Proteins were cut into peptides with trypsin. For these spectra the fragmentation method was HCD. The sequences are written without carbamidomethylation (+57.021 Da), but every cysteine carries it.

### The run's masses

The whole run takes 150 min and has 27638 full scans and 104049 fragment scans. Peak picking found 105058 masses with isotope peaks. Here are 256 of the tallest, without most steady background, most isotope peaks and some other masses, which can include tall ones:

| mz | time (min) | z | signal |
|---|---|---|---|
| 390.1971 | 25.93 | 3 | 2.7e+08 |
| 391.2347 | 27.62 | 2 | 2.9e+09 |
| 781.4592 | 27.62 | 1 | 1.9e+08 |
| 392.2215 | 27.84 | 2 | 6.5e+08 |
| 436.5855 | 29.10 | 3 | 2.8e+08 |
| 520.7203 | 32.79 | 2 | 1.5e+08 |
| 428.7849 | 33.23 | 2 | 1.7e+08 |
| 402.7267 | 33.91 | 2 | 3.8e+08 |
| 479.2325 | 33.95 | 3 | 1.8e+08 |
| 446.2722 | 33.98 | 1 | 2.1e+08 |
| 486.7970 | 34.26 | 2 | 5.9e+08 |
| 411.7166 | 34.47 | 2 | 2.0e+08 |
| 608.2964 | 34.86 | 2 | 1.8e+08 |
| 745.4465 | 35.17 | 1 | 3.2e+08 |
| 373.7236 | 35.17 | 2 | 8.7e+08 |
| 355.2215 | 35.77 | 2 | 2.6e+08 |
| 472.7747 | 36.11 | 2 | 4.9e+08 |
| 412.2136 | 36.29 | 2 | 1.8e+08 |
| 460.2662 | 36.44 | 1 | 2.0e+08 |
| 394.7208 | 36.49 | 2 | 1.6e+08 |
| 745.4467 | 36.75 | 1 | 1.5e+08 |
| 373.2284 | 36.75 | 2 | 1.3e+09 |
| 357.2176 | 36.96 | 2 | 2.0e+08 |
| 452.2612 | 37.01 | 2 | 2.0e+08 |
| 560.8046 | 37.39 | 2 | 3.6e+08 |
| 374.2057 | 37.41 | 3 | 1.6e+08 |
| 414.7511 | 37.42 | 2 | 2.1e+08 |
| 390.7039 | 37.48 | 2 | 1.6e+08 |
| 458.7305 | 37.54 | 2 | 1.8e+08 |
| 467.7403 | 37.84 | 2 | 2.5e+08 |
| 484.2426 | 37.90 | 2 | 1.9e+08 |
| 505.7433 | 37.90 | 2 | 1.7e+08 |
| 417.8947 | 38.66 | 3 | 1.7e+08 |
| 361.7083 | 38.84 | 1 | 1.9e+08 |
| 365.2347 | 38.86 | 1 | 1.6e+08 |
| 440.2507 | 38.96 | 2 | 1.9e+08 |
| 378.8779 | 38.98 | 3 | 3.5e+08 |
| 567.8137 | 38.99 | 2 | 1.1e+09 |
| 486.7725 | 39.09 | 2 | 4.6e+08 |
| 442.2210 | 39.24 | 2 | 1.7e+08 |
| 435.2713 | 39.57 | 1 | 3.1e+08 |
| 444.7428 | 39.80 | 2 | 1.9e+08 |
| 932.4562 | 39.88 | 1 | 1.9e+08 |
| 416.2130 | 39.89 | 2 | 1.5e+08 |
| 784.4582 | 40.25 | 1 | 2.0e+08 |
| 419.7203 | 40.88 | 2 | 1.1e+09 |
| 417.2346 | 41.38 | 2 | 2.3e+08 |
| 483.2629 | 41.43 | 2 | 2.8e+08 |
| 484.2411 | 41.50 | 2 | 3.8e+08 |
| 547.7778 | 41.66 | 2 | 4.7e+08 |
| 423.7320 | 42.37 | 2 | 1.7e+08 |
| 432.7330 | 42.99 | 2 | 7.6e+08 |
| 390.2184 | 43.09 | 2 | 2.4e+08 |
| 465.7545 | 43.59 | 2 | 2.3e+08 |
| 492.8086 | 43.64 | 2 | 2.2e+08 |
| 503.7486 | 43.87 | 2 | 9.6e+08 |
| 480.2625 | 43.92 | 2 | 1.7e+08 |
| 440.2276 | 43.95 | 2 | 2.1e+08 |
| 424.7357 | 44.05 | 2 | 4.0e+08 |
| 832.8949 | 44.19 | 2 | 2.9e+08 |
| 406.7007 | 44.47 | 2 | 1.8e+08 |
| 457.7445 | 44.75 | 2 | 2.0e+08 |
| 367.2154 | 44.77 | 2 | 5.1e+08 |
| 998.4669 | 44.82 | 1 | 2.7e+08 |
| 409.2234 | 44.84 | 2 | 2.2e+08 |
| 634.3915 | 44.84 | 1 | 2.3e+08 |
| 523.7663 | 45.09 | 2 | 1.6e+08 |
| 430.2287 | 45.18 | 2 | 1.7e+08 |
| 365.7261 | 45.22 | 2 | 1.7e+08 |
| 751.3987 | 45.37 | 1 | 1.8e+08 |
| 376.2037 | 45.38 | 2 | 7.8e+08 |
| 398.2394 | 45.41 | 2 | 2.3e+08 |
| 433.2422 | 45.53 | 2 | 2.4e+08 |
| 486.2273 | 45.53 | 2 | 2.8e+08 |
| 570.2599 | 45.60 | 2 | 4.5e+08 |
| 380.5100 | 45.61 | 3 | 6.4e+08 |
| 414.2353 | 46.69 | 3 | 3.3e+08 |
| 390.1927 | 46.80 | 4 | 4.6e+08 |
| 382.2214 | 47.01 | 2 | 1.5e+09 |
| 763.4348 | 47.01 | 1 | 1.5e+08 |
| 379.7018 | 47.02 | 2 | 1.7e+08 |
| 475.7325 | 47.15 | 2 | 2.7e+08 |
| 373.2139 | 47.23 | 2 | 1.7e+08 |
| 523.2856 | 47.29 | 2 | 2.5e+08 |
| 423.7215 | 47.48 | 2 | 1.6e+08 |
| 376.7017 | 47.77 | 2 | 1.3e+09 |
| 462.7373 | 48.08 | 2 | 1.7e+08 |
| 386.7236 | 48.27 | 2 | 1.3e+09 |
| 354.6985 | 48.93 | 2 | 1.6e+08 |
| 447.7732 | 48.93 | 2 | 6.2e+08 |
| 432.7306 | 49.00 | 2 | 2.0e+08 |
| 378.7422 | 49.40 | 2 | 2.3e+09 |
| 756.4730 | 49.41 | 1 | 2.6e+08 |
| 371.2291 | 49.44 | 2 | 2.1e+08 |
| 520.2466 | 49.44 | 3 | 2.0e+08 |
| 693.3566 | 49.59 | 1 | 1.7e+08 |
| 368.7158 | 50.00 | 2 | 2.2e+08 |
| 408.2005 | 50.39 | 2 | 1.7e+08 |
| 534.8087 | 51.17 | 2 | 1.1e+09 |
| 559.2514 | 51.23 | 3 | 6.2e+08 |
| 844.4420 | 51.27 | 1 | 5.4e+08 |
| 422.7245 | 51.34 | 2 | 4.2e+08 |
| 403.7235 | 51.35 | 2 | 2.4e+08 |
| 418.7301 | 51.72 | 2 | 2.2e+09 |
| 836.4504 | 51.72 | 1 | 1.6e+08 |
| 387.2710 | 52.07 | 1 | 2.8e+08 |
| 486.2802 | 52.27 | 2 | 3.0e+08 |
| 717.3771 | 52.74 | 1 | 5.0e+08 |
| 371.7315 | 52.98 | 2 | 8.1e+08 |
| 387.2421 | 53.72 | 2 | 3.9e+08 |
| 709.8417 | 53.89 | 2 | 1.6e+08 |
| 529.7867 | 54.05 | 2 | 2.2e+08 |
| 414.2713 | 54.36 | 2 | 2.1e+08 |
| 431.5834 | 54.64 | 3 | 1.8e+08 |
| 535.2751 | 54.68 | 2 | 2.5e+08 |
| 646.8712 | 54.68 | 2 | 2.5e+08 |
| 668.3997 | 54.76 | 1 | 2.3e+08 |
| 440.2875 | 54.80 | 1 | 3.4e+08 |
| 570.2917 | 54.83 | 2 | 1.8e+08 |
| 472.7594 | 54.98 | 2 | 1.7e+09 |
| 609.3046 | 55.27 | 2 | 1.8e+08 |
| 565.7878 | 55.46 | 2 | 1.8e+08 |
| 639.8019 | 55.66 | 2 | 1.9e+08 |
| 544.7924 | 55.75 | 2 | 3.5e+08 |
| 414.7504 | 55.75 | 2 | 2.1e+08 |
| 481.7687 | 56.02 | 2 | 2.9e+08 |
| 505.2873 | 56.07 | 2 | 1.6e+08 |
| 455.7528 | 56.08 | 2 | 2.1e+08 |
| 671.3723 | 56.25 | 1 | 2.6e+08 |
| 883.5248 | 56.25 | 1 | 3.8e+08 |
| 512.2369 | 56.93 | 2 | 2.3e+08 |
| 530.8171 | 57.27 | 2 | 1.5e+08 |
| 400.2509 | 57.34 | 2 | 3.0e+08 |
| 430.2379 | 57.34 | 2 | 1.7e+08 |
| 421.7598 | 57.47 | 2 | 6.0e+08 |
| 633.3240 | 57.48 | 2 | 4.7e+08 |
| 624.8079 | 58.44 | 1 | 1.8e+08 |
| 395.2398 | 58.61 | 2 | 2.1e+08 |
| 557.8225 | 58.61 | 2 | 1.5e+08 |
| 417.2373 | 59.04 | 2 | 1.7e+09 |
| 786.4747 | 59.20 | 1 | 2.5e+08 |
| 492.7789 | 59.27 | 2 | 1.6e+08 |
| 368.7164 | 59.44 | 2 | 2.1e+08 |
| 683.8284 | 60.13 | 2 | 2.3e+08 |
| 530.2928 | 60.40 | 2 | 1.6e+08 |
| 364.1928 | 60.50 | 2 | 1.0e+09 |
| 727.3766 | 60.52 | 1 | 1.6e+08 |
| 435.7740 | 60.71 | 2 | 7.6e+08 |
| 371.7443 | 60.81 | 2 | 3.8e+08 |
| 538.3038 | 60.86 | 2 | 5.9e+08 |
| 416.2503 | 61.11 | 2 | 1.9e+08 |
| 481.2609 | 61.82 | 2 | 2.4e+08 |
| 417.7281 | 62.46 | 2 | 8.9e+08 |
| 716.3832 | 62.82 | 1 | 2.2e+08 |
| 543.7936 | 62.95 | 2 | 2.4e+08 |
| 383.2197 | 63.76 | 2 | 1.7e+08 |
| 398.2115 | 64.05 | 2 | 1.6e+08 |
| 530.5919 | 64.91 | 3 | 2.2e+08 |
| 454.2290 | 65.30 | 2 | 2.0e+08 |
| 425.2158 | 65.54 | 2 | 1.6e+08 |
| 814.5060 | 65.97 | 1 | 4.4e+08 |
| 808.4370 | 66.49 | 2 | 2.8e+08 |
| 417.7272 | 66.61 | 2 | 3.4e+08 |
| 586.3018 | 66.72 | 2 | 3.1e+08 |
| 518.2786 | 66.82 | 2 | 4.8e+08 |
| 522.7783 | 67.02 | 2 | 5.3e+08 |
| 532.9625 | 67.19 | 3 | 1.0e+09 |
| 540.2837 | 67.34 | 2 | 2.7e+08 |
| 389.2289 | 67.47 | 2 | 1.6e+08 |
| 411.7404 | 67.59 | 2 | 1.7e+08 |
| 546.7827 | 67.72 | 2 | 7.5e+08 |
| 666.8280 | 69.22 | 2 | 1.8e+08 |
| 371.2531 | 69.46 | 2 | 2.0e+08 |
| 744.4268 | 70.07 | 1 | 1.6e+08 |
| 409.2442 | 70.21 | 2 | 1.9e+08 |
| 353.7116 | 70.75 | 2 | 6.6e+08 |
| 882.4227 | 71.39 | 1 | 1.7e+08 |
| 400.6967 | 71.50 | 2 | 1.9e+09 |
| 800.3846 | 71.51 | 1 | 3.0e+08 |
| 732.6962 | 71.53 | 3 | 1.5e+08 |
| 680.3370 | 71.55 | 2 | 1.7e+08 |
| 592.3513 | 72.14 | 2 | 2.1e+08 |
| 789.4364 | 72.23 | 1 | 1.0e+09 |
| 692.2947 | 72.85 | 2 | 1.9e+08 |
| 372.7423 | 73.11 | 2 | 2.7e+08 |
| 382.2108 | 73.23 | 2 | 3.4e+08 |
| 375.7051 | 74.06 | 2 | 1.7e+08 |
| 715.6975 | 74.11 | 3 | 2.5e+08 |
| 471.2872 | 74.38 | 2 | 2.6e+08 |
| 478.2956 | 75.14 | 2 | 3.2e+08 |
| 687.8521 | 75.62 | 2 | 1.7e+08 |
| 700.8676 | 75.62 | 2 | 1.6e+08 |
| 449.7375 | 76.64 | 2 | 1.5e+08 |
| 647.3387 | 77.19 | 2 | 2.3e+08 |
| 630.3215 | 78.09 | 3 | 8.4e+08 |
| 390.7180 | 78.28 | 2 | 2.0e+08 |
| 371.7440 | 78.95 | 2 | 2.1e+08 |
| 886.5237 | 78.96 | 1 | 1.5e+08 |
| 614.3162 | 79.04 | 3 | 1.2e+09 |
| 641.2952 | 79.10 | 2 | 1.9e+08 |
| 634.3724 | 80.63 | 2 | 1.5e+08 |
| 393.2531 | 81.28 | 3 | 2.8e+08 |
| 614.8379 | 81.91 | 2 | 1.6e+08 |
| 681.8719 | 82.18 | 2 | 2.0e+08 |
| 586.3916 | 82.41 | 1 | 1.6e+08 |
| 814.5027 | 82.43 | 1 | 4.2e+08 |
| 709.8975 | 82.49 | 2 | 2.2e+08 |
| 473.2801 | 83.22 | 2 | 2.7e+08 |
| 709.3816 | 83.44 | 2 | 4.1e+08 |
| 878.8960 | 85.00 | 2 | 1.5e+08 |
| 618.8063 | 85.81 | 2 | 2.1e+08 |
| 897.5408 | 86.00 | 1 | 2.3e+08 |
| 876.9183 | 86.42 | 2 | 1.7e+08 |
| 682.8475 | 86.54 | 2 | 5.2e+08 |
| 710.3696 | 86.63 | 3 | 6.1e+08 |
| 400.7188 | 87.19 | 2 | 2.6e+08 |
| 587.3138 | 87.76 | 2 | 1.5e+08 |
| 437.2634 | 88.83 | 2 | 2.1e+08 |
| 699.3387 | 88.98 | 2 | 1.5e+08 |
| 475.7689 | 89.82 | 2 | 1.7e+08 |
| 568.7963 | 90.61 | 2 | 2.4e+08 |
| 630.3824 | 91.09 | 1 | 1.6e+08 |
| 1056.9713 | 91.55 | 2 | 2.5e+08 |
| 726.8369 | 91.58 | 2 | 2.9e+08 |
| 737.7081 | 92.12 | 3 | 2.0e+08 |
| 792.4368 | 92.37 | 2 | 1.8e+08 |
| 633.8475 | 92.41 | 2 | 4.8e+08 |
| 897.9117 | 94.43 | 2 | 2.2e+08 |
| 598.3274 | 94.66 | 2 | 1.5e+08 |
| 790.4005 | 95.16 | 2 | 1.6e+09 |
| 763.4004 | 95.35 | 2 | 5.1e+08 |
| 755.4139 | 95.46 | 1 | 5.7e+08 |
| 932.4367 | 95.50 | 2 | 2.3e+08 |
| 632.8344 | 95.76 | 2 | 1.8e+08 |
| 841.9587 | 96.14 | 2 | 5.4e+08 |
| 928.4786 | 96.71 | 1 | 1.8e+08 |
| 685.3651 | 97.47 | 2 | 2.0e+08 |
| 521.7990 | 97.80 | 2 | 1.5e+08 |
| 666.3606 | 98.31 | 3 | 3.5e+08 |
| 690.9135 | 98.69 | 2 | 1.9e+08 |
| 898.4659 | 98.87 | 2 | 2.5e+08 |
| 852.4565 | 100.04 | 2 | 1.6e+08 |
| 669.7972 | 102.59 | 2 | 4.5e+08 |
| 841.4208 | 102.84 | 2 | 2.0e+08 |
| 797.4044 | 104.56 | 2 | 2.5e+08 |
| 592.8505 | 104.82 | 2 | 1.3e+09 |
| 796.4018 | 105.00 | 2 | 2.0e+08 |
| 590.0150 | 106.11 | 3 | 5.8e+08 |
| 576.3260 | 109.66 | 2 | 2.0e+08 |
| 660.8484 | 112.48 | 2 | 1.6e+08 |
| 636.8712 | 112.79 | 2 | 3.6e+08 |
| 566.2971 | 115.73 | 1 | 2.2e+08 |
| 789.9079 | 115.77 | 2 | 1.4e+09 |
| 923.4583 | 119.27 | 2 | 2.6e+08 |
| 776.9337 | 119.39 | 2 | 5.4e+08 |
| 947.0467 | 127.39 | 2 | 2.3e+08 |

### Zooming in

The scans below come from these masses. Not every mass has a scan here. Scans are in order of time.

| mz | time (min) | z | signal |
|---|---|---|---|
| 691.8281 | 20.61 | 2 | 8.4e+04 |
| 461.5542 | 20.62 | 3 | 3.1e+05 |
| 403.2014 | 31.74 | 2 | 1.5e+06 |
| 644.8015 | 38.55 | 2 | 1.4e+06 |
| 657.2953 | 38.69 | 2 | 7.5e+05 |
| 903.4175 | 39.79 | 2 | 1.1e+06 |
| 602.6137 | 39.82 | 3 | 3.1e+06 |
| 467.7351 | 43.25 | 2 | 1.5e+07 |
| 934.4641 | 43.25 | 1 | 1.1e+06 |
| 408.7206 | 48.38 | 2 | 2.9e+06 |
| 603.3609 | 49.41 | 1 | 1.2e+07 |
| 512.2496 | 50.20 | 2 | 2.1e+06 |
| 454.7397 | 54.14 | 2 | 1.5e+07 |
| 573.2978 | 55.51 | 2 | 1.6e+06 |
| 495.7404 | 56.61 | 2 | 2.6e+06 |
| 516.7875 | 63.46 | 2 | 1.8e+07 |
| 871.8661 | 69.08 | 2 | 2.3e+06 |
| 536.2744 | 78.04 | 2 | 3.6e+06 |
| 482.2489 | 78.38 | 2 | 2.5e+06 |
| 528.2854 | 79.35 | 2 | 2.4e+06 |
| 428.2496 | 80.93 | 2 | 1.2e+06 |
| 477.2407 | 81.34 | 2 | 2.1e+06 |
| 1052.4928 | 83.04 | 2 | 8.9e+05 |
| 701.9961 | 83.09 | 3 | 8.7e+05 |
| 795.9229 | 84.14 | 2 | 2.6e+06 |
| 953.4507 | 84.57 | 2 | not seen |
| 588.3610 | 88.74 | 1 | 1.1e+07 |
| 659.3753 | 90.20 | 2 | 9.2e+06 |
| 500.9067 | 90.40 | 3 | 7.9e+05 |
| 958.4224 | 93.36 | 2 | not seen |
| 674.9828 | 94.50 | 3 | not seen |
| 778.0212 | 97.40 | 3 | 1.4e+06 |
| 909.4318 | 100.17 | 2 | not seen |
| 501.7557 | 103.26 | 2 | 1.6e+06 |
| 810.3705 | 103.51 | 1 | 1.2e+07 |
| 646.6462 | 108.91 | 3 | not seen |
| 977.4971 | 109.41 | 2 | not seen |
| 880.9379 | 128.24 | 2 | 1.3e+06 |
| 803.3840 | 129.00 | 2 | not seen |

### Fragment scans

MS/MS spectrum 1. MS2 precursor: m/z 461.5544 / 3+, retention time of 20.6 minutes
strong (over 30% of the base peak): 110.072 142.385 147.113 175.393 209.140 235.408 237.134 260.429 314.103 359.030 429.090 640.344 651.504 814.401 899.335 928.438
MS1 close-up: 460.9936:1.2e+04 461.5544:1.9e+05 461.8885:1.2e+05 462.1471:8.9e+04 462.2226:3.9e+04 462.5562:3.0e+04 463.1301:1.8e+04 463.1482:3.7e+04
Top candidate: HVATCSSDQHIK
Confidence: 0.85
What each peak is: 147.113: y1, 640.344: y5, 814.401: y7, 237.134: b2, 209.140: a2, 110.072: immonium H

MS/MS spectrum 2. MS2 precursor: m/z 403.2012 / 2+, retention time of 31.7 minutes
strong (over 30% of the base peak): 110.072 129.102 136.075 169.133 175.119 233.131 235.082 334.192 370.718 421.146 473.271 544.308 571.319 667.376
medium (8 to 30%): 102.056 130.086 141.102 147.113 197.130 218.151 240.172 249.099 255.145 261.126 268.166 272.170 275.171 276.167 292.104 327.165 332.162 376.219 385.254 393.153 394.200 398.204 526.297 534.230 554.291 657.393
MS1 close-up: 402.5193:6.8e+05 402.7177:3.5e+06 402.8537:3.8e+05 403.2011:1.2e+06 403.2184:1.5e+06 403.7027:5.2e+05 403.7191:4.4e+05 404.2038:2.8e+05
Top candidate: HN(-nh3)GELPR
Confidence: 0.75
What each peak is: 175.119: y1, 272.170: y2, 385.254: y3, 571.319: y5, 235.082: b2, 292.104: b3, 421.146: b4, 534.230: b5, 255.145: y2-NH3, 554.291: y5-NH3, 393.153: a4, 102.056: immonium E, 110.072: immonium H

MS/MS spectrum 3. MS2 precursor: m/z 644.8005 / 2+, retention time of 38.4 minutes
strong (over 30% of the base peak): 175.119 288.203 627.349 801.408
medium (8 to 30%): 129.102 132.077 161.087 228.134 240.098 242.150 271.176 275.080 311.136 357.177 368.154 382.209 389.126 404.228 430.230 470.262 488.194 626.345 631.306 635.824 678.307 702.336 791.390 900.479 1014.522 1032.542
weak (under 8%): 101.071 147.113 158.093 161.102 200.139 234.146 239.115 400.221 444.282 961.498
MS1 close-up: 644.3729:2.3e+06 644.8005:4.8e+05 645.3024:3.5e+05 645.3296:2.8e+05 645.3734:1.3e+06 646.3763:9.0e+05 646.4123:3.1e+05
Top candidate: NCNVVASNPADK
Confidence: 0.99
What each peak is: 147.113: y1, 430.230: y4, 631.306: y6, 702.336: y7, 801.408: y8, 900.479: y9, 1014.522: y10, 275.080: b2, 389.126: b3, 488.194: b4, 129.102: y1-H2O

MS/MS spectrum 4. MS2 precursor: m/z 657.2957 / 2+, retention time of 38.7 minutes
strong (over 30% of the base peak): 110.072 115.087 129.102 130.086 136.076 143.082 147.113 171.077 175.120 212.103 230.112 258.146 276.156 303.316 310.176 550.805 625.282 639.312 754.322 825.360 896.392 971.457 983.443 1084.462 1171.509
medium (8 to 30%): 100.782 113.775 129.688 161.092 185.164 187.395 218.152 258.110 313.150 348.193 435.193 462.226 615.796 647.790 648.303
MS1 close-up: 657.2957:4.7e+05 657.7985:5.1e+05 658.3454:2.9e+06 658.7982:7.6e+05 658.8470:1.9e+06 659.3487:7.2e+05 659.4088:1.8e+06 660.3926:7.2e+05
Top candidate: AASTSAAEYADEK
Confidence: 0.99
What each peak is: 147.113: y1, 276.156: y2, 462.226: y4, 625.282: y5, 754.322: y6, 825.360: y7, 896.392: y8, 983.443: y9, 1084.462: y10, 1171.509: y11, 143.082: b2, 230.112: b3, 129.102: y1-H2O, 130.086: y1-NH3, 258.146: y2-H2O, 212.103: b3-H2O, 313.150: b4-H2O, 115.087: a2, 648.303: precursor-H2O 2+, 136.076: immonium Y

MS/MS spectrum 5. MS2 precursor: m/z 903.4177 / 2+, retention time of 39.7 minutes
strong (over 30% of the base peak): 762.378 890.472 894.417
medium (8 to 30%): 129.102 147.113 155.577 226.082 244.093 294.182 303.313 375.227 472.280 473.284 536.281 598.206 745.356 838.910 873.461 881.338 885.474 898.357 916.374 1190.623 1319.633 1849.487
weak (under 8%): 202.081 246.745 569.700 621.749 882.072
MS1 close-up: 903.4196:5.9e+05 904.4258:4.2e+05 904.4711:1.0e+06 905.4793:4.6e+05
Top candidate: ENENESNVKPENQFK
Confidence: 0.99
What each peak is: 147.113: y1, 294.182: y2, 536.281: y4, 762.378: y6, 890.472: y7, 1190.623: y10, 838.910: y14 2+, 244.093: b2, 916.374: b8, 129.102: y1-H2O, 745.356: y6-NH3, 873.461: y7-NH3, 226.082: b2-H2O, 598.206: b5-H2O, 898.357: b8-H2O, 894.417: precursor-H2O 2+, 202.081: internal-SN

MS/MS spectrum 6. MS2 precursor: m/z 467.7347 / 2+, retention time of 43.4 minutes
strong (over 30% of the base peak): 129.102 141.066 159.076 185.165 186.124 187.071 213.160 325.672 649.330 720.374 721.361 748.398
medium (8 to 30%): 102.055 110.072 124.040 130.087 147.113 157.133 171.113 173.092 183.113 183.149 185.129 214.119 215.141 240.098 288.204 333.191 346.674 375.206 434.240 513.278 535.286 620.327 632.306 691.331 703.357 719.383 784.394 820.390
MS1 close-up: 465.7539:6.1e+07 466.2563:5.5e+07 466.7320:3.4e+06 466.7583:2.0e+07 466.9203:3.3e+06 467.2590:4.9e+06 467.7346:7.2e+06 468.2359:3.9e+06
Top candidate: GEVNTTWK
Confidence: 0.99
What each peak is: 147.113: y1, 333.191: y2, 434.240: y3, 535.286: y4, 649.330: y5, 748.398: y6, 187.071: b2, 129.102: y1-H2O, 130.087: y1-NH3, 632.306: y5-NH3, 159.076: a2, 102.055: immonium E

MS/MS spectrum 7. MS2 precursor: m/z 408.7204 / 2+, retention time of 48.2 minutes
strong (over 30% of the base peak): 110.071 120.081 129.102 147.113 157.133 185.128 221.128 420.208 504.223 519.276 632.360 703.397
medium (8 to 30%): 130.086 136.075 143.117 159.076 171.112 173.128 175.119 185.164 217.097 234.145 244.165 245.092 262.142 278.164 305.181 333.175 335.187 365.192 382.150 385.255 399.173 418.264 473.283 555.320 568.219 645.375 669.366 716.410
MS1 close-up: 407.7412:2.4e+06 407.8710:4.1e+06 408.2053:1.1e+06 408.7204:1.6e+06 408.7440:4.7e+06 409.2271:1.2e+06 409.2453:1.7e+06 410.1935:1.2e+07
Top candidate: FNHIASK
Confidence: 0.99
What each peak is: 147.113: y1, 234.145: y2, 305.181: y3, 418.264: y4, 555.320: y5, 278.164: y5 2+, 669.366: y6, 335.187: y6 2+, 399.173: b3, 129.102: y1-H2O, 130.086: y1-NH3, 245.092: b2-NH3, 382.150: b3-NH3, 365.192: internal-NHI, 110.071: immonium H, 120.081: immonium F

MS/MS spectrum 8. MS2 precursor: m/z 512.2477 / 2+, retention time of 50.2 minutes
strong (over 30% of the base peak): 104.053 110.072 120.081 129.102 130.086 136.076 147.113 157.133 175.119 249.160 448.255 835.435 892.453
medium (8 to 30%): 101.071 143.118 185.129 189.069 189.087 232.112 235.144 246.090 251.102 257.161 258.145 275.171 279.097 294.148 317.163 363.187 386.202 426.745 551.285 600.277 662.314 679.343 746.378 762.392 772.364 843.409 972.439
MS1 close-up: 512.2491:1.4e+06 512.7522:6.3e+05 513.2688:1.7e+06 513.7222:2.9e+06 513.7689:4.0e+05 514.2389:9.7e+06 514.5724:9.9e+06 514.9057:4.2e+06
Top candidate: MGGVQFEQK
Confidence: 0.99
What each peak is: 147.113: y1, 275.171: y2, 551.285: y4, 679.343: y5, 835.435: y7, 892.453: y8, 189.069: b2, 246.090: b3, 129.102: y1-H2O, 130.086: y1-NH3, 257.161: y2-H2O, 258.145: y2-NH3, 386.202: y3-H2O, 662.314: y5-NH3, 101.071: immonium Q, 104.053: immonium M, 120.081: immonium F

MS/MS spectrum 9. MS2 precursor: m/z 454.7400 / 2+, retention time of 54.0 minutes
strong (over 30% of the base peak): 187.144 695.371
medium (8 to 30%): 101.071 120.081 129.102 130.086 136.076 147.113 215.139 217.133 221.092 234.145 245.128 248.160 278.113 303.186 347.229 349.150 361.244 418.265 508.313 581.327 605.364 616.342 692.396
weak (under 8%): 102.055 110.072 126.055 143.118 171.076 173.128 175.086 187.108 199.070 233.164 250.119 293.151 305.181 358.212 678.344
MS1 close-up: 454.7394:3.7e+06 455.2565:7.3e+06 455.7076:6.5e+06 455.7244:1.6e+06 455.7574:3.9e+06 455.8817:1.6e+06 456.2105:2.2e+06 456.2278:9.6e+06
Top candidate: ESSPFLTK
Confidence: 0.99
What each peak is: 147.113: y1, 248.160: y2, 361.244: y3, 508.313: y4, 605.364: y5, 303.186: y5 2+, 692.396: y6, 129.102: y1-H2O, 130.086: y1-NH3, 199.070: b2-H2O, 102.055: a1, 358.212: internal-PFL, 120.081: immonium F

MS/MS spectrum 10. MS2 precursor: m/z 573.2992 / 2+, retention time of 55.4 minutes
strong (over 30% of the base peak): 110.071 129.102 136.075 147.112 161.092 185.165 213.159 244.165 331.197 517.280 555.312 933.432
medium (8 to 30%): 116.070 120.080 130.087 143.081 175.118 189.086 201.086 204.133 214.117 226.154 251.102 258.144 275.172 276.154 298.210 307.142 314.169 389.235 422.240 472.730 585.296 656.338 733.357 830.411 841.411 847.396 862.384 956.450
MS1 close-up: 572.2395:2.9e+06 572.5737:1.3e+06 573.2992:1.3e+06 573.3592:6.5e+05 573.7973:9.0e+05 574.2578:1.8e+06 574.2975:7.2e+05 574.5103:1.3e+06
Top candidate: IVAETDPICK
Confidence: 0.99
What each peak is: 147.112: y1, 307.142: y2, 517.280: y4, 733.357: y6, 933.432: y8, 213.159: b2, 129.102: y1-H2O, 130.087: y1-NH3, 185.165: a2

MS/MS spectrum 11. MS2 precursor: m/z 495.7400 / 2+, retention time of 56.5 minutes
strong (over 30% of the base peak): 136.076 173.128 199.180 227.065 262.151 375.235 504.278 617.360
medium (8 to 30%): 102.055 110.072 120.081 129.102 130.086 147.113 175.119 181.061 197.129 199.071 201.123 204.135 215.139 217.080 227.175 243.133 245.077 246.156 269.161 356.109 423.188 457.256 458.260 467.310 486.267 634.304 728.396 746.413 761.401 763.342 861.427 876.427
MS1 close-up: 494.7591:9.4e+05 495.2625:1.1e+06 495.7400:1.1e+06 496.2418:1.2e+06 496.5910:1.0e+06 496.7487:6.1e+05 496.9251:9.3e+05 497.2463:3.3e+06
Top candidate: EDELELSR
Confidence: 0.99
What each peak is: 175.119: y1, 262.151: y2, 375.235: y3, 504.278: y4, 617.360: y5, 861.427: y7, 245.077: b2, 486.267: y4-H2O, 728.396: y6-H2O, 227.065: b2-H2O, 356.109: b3-H2O, 102.055: a1, 217.080: a2, 173.128: internal-LS-CO, 201.123: internal-LS, 215.139: internal-EL-CO, 243.133: internal-EL

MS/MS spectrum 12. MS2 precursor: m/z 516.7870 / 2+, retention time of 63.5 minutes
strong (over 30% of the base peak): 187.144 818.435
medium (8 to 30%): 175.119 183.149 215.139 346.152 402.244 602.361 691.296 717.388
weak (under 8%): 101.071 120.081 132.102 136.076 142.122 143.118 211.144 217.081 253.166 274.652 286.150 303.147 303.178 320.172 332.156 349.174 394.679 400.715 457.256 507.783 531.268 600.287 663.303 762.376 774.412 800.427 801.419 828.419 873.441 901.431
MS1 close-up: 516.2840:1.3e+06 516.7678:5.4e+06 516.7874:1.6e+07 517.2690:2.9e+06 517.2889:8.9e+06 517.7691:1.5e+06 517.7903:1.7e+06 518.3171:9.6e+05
Top candidate: TLTDSLVQR
Confidence: 0.99
What each peak is: 175.119: y1, 303.178: y2, 402.244: y3, 602.361: y5, 717.388: y6, 818.435: y7, 215.139: b2, 286.150: y2-NH3, 800.427: y7-H2O, 400.715: y7-H2O 2+, 457.256: y8-H2O 2+, 187.144: a2, 507.783: precursor-H2O 2+, 217.081: internal-TD, 101.071: immonium Q

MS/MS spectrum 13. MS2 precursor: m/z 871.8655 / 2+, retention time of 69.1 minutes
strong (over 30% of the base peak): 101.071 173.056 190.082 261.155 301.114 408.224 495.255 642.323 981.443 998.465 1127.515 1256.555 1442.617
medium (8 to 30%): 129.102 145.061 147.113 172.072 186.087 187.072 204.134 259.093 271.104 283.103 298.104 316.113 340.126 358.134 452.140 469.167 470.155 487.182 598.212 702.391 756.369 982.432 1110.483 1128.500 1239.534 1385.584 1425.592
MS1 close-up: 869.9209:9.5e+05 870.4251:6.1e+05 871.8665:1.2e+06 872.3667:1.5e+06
Top candidate: DGQGEEEQNNFSFGGK
Confidence: 0.99
What each peak is: 147.113: y1, 204.134: y2, 261.155: y3, 408.224: y4, 495.255: y5, 642.323: y6, 756.369: y7, 998.465: y9, 1127.515: y10, 1256.555: y11, 1385.584: y12, 1442.617: y13, 173.056: b2, 301.114: b3, 358.134: b4, 487.182: b5, 129.102: y1-H2O, 981.443: y9-NH3, 1110.483: y10-NH3, 1239.534: y11-NH3, 1425.592: y13-NH3, 283.103: b3-H2O, 340.126: b4-H2O, 469.167: b5-H2O, 470.155: b5-NH3, 598.212: b6-H2O, 145.061: a2, 186.087: internal-GQ, 187.072: internal-GE, 259.093: internal-EE, 298.104: internal-GEE-H2O, 316.113: internal-GEE, 101.071: immonium Q

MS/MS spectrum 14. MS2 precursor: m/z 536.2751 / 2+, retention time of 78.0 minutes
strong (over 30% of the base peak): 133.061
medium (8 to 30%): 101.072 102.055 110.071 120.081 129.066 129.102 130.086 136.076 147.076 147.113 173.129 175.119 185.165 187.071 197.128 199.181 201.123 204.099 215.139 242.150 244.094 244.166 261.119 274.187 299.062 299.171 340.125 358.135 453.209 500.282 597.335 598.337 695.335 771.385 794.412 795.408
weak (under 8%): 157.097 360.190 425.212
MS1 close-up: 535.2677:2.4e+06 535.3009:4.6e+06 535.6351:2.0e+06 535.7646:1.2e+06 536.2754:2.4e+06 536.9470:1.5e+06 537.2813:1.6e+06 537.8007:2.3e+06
Top candidate: ENNLQLVGAN
Confidence: 0.99
What each peak is: 133.061: y1, 204.099: y2, 261.119: y3, 360.190: y4, 244.094: b2, 358.135: b3, 187.071: y2-NH3, 340.125: b3-H2O, 453.209: b4-H2O, 695.335: b6-NH3, 794.412: b7-NH3, 102.055: a1, 101.072: immonium Q

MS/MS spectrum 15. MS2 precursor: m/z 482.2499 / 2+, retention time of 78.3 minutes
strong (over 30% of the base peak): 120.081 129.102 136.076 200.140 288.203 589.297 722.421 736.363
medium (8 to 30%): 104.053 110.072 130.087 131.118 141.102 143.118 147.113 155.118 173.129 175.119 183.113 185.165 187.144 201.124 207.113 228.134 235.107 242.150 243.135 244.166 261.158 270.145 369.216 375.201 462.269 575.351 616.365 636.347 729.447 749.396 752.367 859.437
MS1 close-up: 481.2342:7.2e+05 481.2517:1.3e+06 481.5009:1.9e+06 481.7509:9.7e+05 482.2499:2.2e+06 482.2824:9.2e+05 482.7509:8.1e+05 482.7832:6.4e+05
Top candidate: NLFGEDLR
Confidence: 0.98
What each peak is: 175.119: y1, 288.203: y2, 589.297: y5, 736.363: y6, 228.134: b2, 375.201: b3, 200.140: a2, 120.081: immonium F

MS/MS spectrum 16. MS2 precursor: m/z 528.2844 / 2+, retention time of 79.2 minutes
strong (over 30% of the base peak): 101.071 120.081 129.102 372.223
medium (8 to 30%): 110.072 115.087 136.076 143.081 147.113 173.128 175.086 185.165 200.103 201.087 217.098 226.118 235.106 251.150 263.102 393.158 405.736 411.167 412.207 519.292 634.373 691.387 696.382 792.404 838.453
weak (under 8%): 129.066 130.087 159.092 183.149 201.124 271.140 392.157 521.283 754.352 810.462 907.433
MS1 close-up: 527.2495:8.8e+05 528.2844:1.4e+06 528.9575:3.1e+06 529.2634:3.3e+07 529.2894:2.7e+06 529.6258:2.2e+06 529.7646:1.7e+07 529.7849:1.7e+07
Top candidate: AAQLHLGFQA
Confidence: 0.99
What each peak is: 143.081: b2, 271.140: b3, 521.283: b5, 634.373: b6, 691.387: b7, 838.453: b8, 200.103: y2-H2O, 201.087: y2-NH3, 115.087: a2, 810.462: a8, 101.071: immonium Q, 110.072: immonium H, 120.081: immonium F

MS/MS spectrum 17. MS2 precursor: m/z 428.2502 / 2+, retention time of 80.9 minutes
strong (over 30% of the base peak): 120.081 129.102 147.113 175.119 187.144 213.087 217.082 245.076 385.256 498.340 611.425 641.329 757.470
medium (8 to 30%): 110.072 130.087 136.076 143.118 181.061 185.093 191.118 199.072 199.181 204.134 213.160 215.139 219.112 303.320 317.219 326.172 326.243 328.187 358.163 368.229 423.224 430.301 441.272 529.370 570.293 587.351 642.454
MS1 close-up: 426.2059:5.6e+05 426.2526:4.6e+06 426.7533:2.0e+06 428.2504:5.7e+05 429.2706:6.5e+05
Top candidate: DEILPLR
Confidence: 0.55
What each peak is: 175.119: y1, 385.256: y3, 498.340: y4, 611.425: y5, 245.076: b2, 358.163: b3, 368.229: y3-NH3, 217.082: a2

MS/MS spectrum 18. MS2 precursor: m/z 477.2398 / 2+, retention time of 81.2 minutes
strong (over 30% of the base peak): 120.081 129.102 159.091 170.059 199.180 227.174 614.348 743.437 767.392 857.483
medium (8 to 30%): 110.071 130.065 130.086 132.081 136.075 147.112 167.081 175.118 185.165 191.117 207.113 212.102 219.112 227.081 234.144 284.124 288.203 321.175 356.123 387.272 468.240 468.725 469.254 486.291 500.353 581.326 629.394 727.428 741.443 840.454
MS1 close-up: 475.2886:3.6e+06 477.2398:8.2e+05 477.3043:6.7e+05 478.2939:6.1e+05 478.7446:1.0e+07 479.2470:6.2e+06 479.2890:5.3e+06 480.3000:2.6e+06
Top candidate: WGELFSSK
Confidence: 0.99
What each peak is: 147.112: y1, 234.144: y2, 321.175: y3, 468.240: y4, 581.326: y5, 767.392: y7, 129.102: y1-H2O, 130.086: y1-NH3, 468.725: precursor-NH3 2+, 120.081: immonium F, 159.091: immonium W

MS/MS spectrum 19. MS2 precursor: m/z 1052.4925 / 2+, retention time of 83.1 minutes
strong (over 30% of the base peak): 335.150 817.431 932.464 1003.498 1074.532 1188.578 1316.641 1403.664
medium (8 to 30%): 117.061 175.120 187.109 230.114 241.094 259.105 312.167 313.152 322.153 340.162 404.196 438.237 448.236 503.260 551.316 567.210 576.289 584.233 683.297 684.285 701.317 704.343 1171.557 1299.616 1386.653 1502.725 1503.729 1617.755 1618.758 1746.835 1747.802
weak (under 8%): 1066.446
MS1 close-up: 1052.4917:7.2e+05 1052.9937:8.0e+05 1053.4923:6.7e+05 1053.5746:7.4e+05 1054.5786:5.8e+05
Top candidate: GNSVEDVSQNAADLQQICR
Confidence: 0.99
What each peak is: 175.120: y1, 335.150: y2, 448.236: y3, 576.289: y4, 704.343: y5, 817.431: y6, 932.464: y7, 1003.498: y8, 1074.532: y9, 1188.578: y10, 1316.641: y11, 1403.664: y12, 1502.725: y13, 1617.755: y14, 1746.835: y15, 259.105: b3, 701.317: b7, 1171.557: y10-NH3, 1299.616: y11-NH3, 1386.653: y12-NH3, 241.094: b3-H2O, 340.162: b4-H2O, 584.233: b6-H2O, 683.297: b7-H2O, 684.285: b7-NH3, 187.109: internal-SV, 1503.729: y13 13C, 1618.758: y14 13C

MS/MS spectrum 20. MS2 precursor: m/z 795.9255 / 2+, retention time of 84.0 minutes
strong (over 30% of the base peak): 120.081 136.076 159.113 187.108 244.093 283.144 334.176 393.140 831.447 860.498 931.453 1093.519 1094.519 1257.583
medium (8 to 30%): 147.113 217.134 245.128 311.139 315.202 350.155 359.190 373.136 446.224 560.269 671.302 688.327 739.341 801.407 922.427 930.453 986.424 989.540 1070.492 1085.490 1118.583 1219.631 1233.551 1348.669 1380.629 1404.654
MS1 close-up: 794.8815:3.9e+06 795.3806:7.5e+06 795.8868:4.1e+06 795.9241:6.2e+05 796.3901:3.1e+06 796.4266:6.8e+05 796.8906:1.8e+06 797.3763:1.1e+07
Top candidate: LLNASNFPAITVHGH
Confidence: 0.45
What each peak is: 350.155: y3, 831.447: y8, 120.081: immonium F

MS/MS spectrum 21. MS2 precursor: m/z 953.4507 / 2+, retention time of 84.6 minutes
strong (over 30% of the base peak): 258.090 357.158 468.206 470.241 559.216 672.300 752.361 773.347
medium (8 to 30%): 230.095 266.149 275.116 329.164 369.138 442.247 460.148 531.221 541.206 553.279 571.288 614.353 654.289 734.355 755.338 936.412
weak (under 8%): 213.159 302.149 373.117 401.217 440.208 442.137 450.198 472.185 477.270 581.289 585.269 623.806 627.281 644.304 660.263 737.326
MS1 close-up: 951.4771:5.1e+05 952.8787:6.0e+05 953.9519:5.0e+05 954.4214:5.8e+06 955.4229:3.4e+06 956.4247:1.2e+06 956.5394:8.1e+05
Top candidate: no confident match

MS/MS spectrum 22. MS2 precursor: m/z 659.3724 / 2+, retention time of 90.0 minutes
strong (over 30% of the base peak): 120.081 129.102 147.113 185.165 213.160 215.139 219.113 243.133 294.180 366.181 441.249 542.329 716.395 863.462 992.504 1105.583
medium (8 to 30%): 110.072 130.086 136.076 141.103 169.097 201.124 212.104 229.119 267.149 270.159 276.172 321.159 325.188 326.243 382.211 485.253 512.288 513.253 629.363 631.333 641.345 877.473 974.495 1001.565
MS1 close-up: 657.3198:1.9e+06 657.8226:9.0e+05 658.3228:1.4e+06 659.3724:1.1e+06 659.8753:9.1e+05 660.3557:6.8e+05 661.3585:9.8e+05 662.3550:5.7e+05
Top candidate: none found

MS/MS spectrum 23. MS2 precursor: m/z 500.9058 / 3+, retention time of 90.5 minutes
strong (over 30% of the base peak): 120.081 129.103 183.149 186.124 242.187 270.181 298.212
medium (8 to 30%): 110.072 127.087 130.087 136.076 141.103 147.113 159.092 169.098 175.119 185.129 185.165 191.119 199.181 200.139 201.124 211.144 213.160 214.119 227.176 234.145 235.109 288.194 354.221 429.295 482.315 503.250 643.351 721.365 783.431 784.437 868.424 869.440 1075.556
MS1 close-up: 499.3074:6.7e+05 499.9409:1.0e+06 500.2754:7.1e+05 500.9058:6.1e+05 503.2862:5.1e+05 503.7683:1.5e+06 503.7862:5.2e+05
Top candidate: AFNYHFDNGIFR
Confidence: 0.75
Alternative assignments: VVDHAEENKMNSK (prob. 0.15)
What each peak is (first sequence): 175.119: y1, 721.365: y6, 868.424: y7, 503.250: y8 2+, 191.119: a2, 110.072: immonium H, 120.081: immonium F, 136.076: immonium Y

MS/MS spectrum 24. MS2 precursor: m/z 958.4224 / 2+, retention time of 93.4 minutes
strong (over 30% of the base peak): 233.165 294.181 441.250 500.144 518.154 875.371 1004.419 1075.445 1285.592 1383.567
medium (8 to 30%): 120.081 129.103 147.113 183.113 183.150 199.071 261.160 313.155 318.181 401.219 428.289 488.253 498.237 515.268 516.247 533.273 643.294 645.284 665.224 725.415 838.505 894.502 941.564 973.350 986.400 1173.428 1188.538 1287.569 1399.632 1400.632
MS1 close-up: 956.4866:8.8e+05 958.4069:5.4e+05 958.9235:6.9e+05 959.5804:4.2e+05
Top candidate: LFGTNPIAETEES(ph)GNEK
Confidence: 0.95
What each peak is: 147.113: y1, 973.350: y8, 1173.428: y10, 1383.567: y12, 261.160: b2, 318.181: b3, 533.273: b5, 129.103: y1-H2O, 645.284: y6-H3PO4, 875.371: y8-H3PO4, 1004.419: y9-H3PO4, 1075.445: y10-H3PO4, 1188.538: y11-H3PO4, 643.294: y12-H3PO4 2+, 1399.632: y13-H3PO4, 401.219: b4-H2O, 516.247: b5-NH3, 1285.592: b12-NH3, 233.165: a2, 120.081: immonium F, 1400.632: y13-H3PO4 13C

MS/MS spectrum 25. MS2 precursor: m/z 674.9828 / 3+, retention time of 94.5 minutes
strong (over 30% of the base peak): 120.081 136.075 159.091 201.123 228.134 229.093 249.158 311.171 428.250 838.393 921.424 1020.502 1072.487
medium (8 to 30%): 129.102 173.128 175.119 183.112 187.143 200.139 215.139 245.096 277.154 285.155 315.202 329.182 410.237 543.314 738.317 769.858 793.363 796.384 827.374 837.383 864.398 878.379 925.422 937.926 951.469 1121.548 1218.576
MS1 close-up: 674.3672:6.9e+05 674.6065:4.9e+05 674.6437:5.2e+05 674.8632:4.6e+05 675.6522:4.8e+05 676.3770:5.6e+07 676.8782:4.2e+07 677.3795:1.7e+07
Top candidate: LPAWGFEQQEVTCASSGR
Confidence: 0.60
What each peak is: 175.119: y1, 738.317: y7, 837.383: y8, 120.081: immonium F, 159.091: immonium W

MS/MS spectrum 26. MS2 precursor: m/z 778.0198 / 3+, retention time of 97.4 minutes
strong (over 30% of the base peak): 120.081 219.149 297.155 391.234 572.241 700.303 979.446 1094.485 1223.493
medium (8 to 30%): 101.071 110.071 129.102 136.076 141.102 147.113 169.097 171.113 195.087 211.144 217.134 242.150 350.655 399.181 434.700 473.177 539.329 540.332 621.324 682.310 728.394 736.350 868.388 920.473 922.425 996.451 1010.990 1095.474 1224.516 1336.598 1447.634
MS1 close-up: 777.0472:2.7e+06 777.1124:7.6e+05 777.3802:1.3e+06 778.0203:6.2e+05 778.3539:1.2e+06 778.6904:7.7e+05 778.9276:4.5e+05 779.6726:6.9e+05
Top candidate: GHYDVQPAQLEDGWDTEPFK
Confidence: 0.99
What each peak is: 147.113: y1, 391.234: y3, 621.324: y5, 736.350: y6, 922.425: y7, 979.446: y8, 1094.485: y9, 1336.598: y11, 195.087: b2, 473.177: b4, 572.241: b5, 700.303: b6, 350.655: b6 2+, 399.181: b7 2+, 868.388: b8, 434.700: b8 2+, 996.451: b9, 129.102: y1-H2O, 1447.634: y12-NH3, 141.102: internal-PA-CO, 169.097: internal-PA, 242.150: internal-QL, 297.155: internal-QPA, 101.071: immonium Q, 110.071: immonium H, 120.081: immonium F, 136.076: immonium Y

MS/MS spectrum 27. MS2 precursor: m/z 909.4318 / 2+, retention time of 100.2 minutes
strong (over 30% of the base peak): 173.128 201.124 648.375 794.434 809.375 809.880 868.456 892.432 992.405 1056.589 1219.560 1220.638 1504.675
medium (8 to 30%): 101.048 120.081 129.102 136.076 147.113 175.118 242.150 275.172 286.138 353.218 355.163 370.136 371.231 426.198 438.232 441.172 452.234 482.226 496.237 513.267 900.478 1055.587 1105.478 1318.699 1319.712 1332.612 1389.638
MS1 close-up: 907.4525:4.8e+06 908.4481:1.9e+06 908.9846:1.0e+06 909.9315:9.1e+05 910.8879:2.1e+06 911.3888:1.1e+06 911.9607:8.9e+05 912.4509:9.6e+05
Top candidate: (ac)-SGNSANYDVGYPIYGAK
Confidence: 0.90
What each peak is: 147.113: y1, 275.172: y3, 438.232: y4, 648.375: y6, 868.456: y8, 129.102: y1-H2O, 201.124: y2-NH3, 370.136: b4-H2O, 441.172: b5-H2O, 136.076: immonium Y

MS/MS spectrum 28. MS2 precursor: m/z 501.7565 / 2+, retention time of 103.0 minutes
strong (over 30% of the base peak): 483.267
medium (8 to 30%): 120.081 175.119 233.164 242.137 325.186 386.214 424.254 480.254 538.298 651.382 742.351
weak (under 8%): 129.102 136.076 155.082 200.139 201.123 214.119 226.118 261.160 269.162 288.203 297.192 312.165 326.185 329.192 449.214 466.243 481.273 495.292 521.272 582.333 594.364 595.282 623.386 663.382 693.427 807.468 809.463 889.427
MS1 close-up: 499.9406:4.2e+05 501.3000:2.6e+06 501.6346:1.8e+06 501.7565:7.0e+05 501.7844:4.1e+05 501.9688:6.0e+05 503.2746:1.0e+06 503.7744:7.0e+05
Top candidate: LFFDGFTR
Confidence: 0.99
What each peak is: 175.119: y1, 480.254: y4, 595.282: y5, 742.351: y6, 889.427: y7, 261.160: b2, 233.164: a2, 120.081: immonium F

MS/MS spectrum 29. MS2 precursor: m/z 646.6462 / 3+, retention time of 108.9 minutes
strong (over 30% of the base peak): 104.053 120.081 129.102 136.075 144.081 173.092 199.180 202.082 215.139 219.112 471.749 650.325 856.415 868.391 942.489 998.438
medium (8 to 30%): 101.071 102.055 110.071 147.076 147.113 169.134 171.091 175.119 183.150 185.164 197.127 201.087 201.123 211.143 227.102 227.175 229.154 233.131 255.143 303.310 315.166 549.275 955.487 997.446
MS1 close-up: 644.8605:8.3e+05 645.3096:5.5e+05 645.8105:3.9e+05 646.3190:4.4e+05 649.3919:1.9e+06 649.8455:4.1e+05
Top candidate: unknown

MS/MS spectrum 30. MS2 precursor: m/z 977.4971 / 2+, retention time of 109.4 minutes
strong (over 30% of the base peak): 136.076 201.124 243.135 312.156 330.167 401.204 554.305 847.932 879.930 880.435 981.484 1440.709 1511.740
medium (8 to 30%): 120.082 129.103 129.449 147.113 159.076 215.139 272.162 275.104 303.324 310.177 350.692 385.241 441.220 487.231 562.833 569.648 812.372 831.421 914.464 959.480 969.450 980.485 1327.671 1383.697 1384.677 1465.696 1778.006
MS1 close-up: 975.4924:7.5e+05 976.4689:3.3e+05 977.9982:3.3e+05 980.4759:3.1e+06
Top candidate: IESLAGGGESDSALILMYK
Confidence: 0.99
What each peak is: 147.113: y1, 310.177: y2, 441.220: y3, 554.305: y4, 1383.697: y13, 1440.709: y14, 1511.740: y15, 243.135: b2, 330.167: b3, 129.103: y1-H2O, 847.932: y17-NH3 2+, 312.156: b3-H2O, 215.139: a2, 159.076: internal-SA, 201.124: internal-SL, 272.162: internal-SLA, 401.204: internal-ESLA, 136.076: immonium Y

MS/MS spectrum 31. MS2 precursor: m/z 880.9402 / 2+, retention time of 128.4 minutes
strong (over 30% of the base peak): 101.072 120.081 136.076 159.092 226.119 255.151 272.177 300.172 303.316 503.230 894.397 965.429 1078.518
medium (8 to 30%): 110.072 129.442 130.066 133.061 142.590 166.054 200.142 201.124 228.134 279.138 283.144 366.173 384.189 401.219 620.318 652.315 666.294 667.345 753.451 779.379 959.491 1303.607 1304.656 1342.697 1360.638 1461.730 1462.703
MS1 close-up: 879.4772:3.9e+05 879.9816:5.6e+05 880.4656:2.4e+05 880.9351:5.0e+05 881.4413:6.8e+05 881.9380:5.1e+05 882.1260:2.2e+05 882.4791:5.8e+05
Top candidate: WLTGPQLADLYHSLM(ox)
Confidence: 0.99
What each peak is: 166.054: y1, 279.138: y2, 366.173: y3, 503.230: y4, 666.294: y5, 779.379: y6, 894.397: y7, 965.429: y8, 1078.518: y9, 652.315: y11 2+, 1360.638: y12, 1461.730: y13, 300.172: b2, 401.219: b3, 272.177: a2, 201.124: internal-SL, 226.119: internal-PQ, 384.189: internal-TGPQ, 101.072: immonium Q, 110.072: immonium H, 136.076: immonium Y, 159.092: immonium W

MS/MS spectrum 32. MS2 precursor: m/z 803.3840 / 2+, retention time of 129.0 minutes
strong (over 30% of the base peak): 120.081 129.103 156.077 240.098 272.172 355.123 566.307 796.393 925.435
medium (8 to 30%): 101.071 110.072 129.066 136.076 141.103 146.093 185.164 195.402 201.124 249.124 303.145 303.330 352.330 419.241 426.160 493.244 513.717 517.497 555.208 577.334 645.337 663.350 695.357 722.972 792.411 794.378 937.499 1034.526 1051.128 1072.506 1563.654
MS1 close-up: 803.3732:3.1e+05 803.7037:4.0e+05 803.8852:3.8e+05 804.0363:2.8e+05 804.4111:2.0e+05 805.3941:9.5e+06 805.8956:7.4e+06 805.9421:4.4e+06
Top candidate: QQDAEELFTQLFH
Confidence: 0.90
What each peak is: 156.077: y1, 303.145: y2, 645.337: y5, 792.411: y6, 1034.526: y8, 240.098: b2-NH3, 355.123: b3-NH3, 426.160: b4-NH3, 555.208: b5-NH3, 101.071: a1, 794.378: precursor-H2O 2+, 249.124: internal-FT, 110.072: immonium H, 120.081: immonium F

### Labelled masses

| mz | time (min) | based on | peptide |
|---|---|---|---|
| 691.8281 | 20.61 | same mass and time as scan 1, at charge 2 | HVATCSSDQHIK |
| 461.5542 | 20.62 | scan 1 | HVATCSSDQHIK |
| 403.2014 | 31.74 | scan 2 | HN(-nh3)GELPR (uncertain) |
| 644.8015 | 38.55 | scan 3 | NCNVVASNPADK |
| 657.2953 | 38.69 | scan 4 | AASTSAAEYADEK |
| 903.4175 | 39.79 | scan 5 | ENENESNVKPENQFK |
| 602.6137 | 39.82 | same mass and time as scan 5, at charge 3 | ENENESNVKPENQFK |
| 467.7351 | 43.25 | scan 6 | GEVNTTWK |
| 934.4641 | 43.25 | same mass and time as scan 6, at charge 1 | GEVNTTWK |
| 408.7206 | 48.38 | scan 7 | FNHIASK |
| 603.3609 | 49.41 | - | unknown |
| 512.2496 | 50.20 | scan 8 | MGGVQFEQK |
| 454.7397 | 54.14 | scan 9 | ESSPFLTK |
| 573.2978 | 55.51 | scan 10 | IVAETDPICK |
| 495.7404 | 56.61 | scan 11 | EDELELSR |
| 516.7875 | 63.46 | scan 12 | TLTDSLVQR |
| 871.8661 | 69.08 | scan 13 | DGQGEEEQNNFSFGGK |
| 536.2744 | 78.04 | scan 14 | ENNLQLVGAN |
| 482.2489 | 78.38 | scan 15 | NLFGEDLR |
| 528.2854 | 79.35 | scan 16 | AAQLHLGFQA |
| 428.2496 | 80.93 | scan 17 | DEILPLR (uncertain) |
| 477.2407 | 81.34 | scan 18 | WGELFSSK |
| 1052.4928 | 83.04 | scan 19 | GNSVEDVSQNAADLQQICR |
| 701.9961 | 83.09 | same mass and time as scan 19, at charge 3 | GNSVEDVSQNAADLQQICR |
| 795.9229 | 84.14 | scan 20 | LLNASNFPAITVHGH (only a guess) |
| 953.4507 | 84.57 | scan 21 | unknown |
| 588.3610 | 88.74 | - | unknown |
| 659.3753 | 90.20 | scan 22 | unknown |
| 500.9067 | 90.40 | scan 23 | AFNYHFDNGIFR (uncertain) |
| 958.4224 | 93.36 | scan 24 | LFGTNPIAETEES(ph)GNEK |
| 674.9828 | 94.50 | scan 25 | LPAWGFEQQEVTCASSGR (uncertain) |
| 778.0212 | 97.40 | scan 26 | GHYDVQPAQLEDGWDTEPFK |
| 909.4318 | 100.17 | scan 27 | (ac)-SGNSANYDVGYPIYGAK |
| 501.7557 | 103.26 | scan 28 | LFFDGFTR |
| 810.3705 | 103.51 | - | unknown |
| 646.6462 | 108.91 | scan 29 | unknown |
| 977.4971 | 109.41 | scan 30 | IESLAGGGESDSALILMYK |
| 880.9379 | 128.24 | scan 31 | WLTGPQLADLYHSLM(ox) |
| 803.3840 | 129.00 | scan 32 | QQDAEELFTQLFH |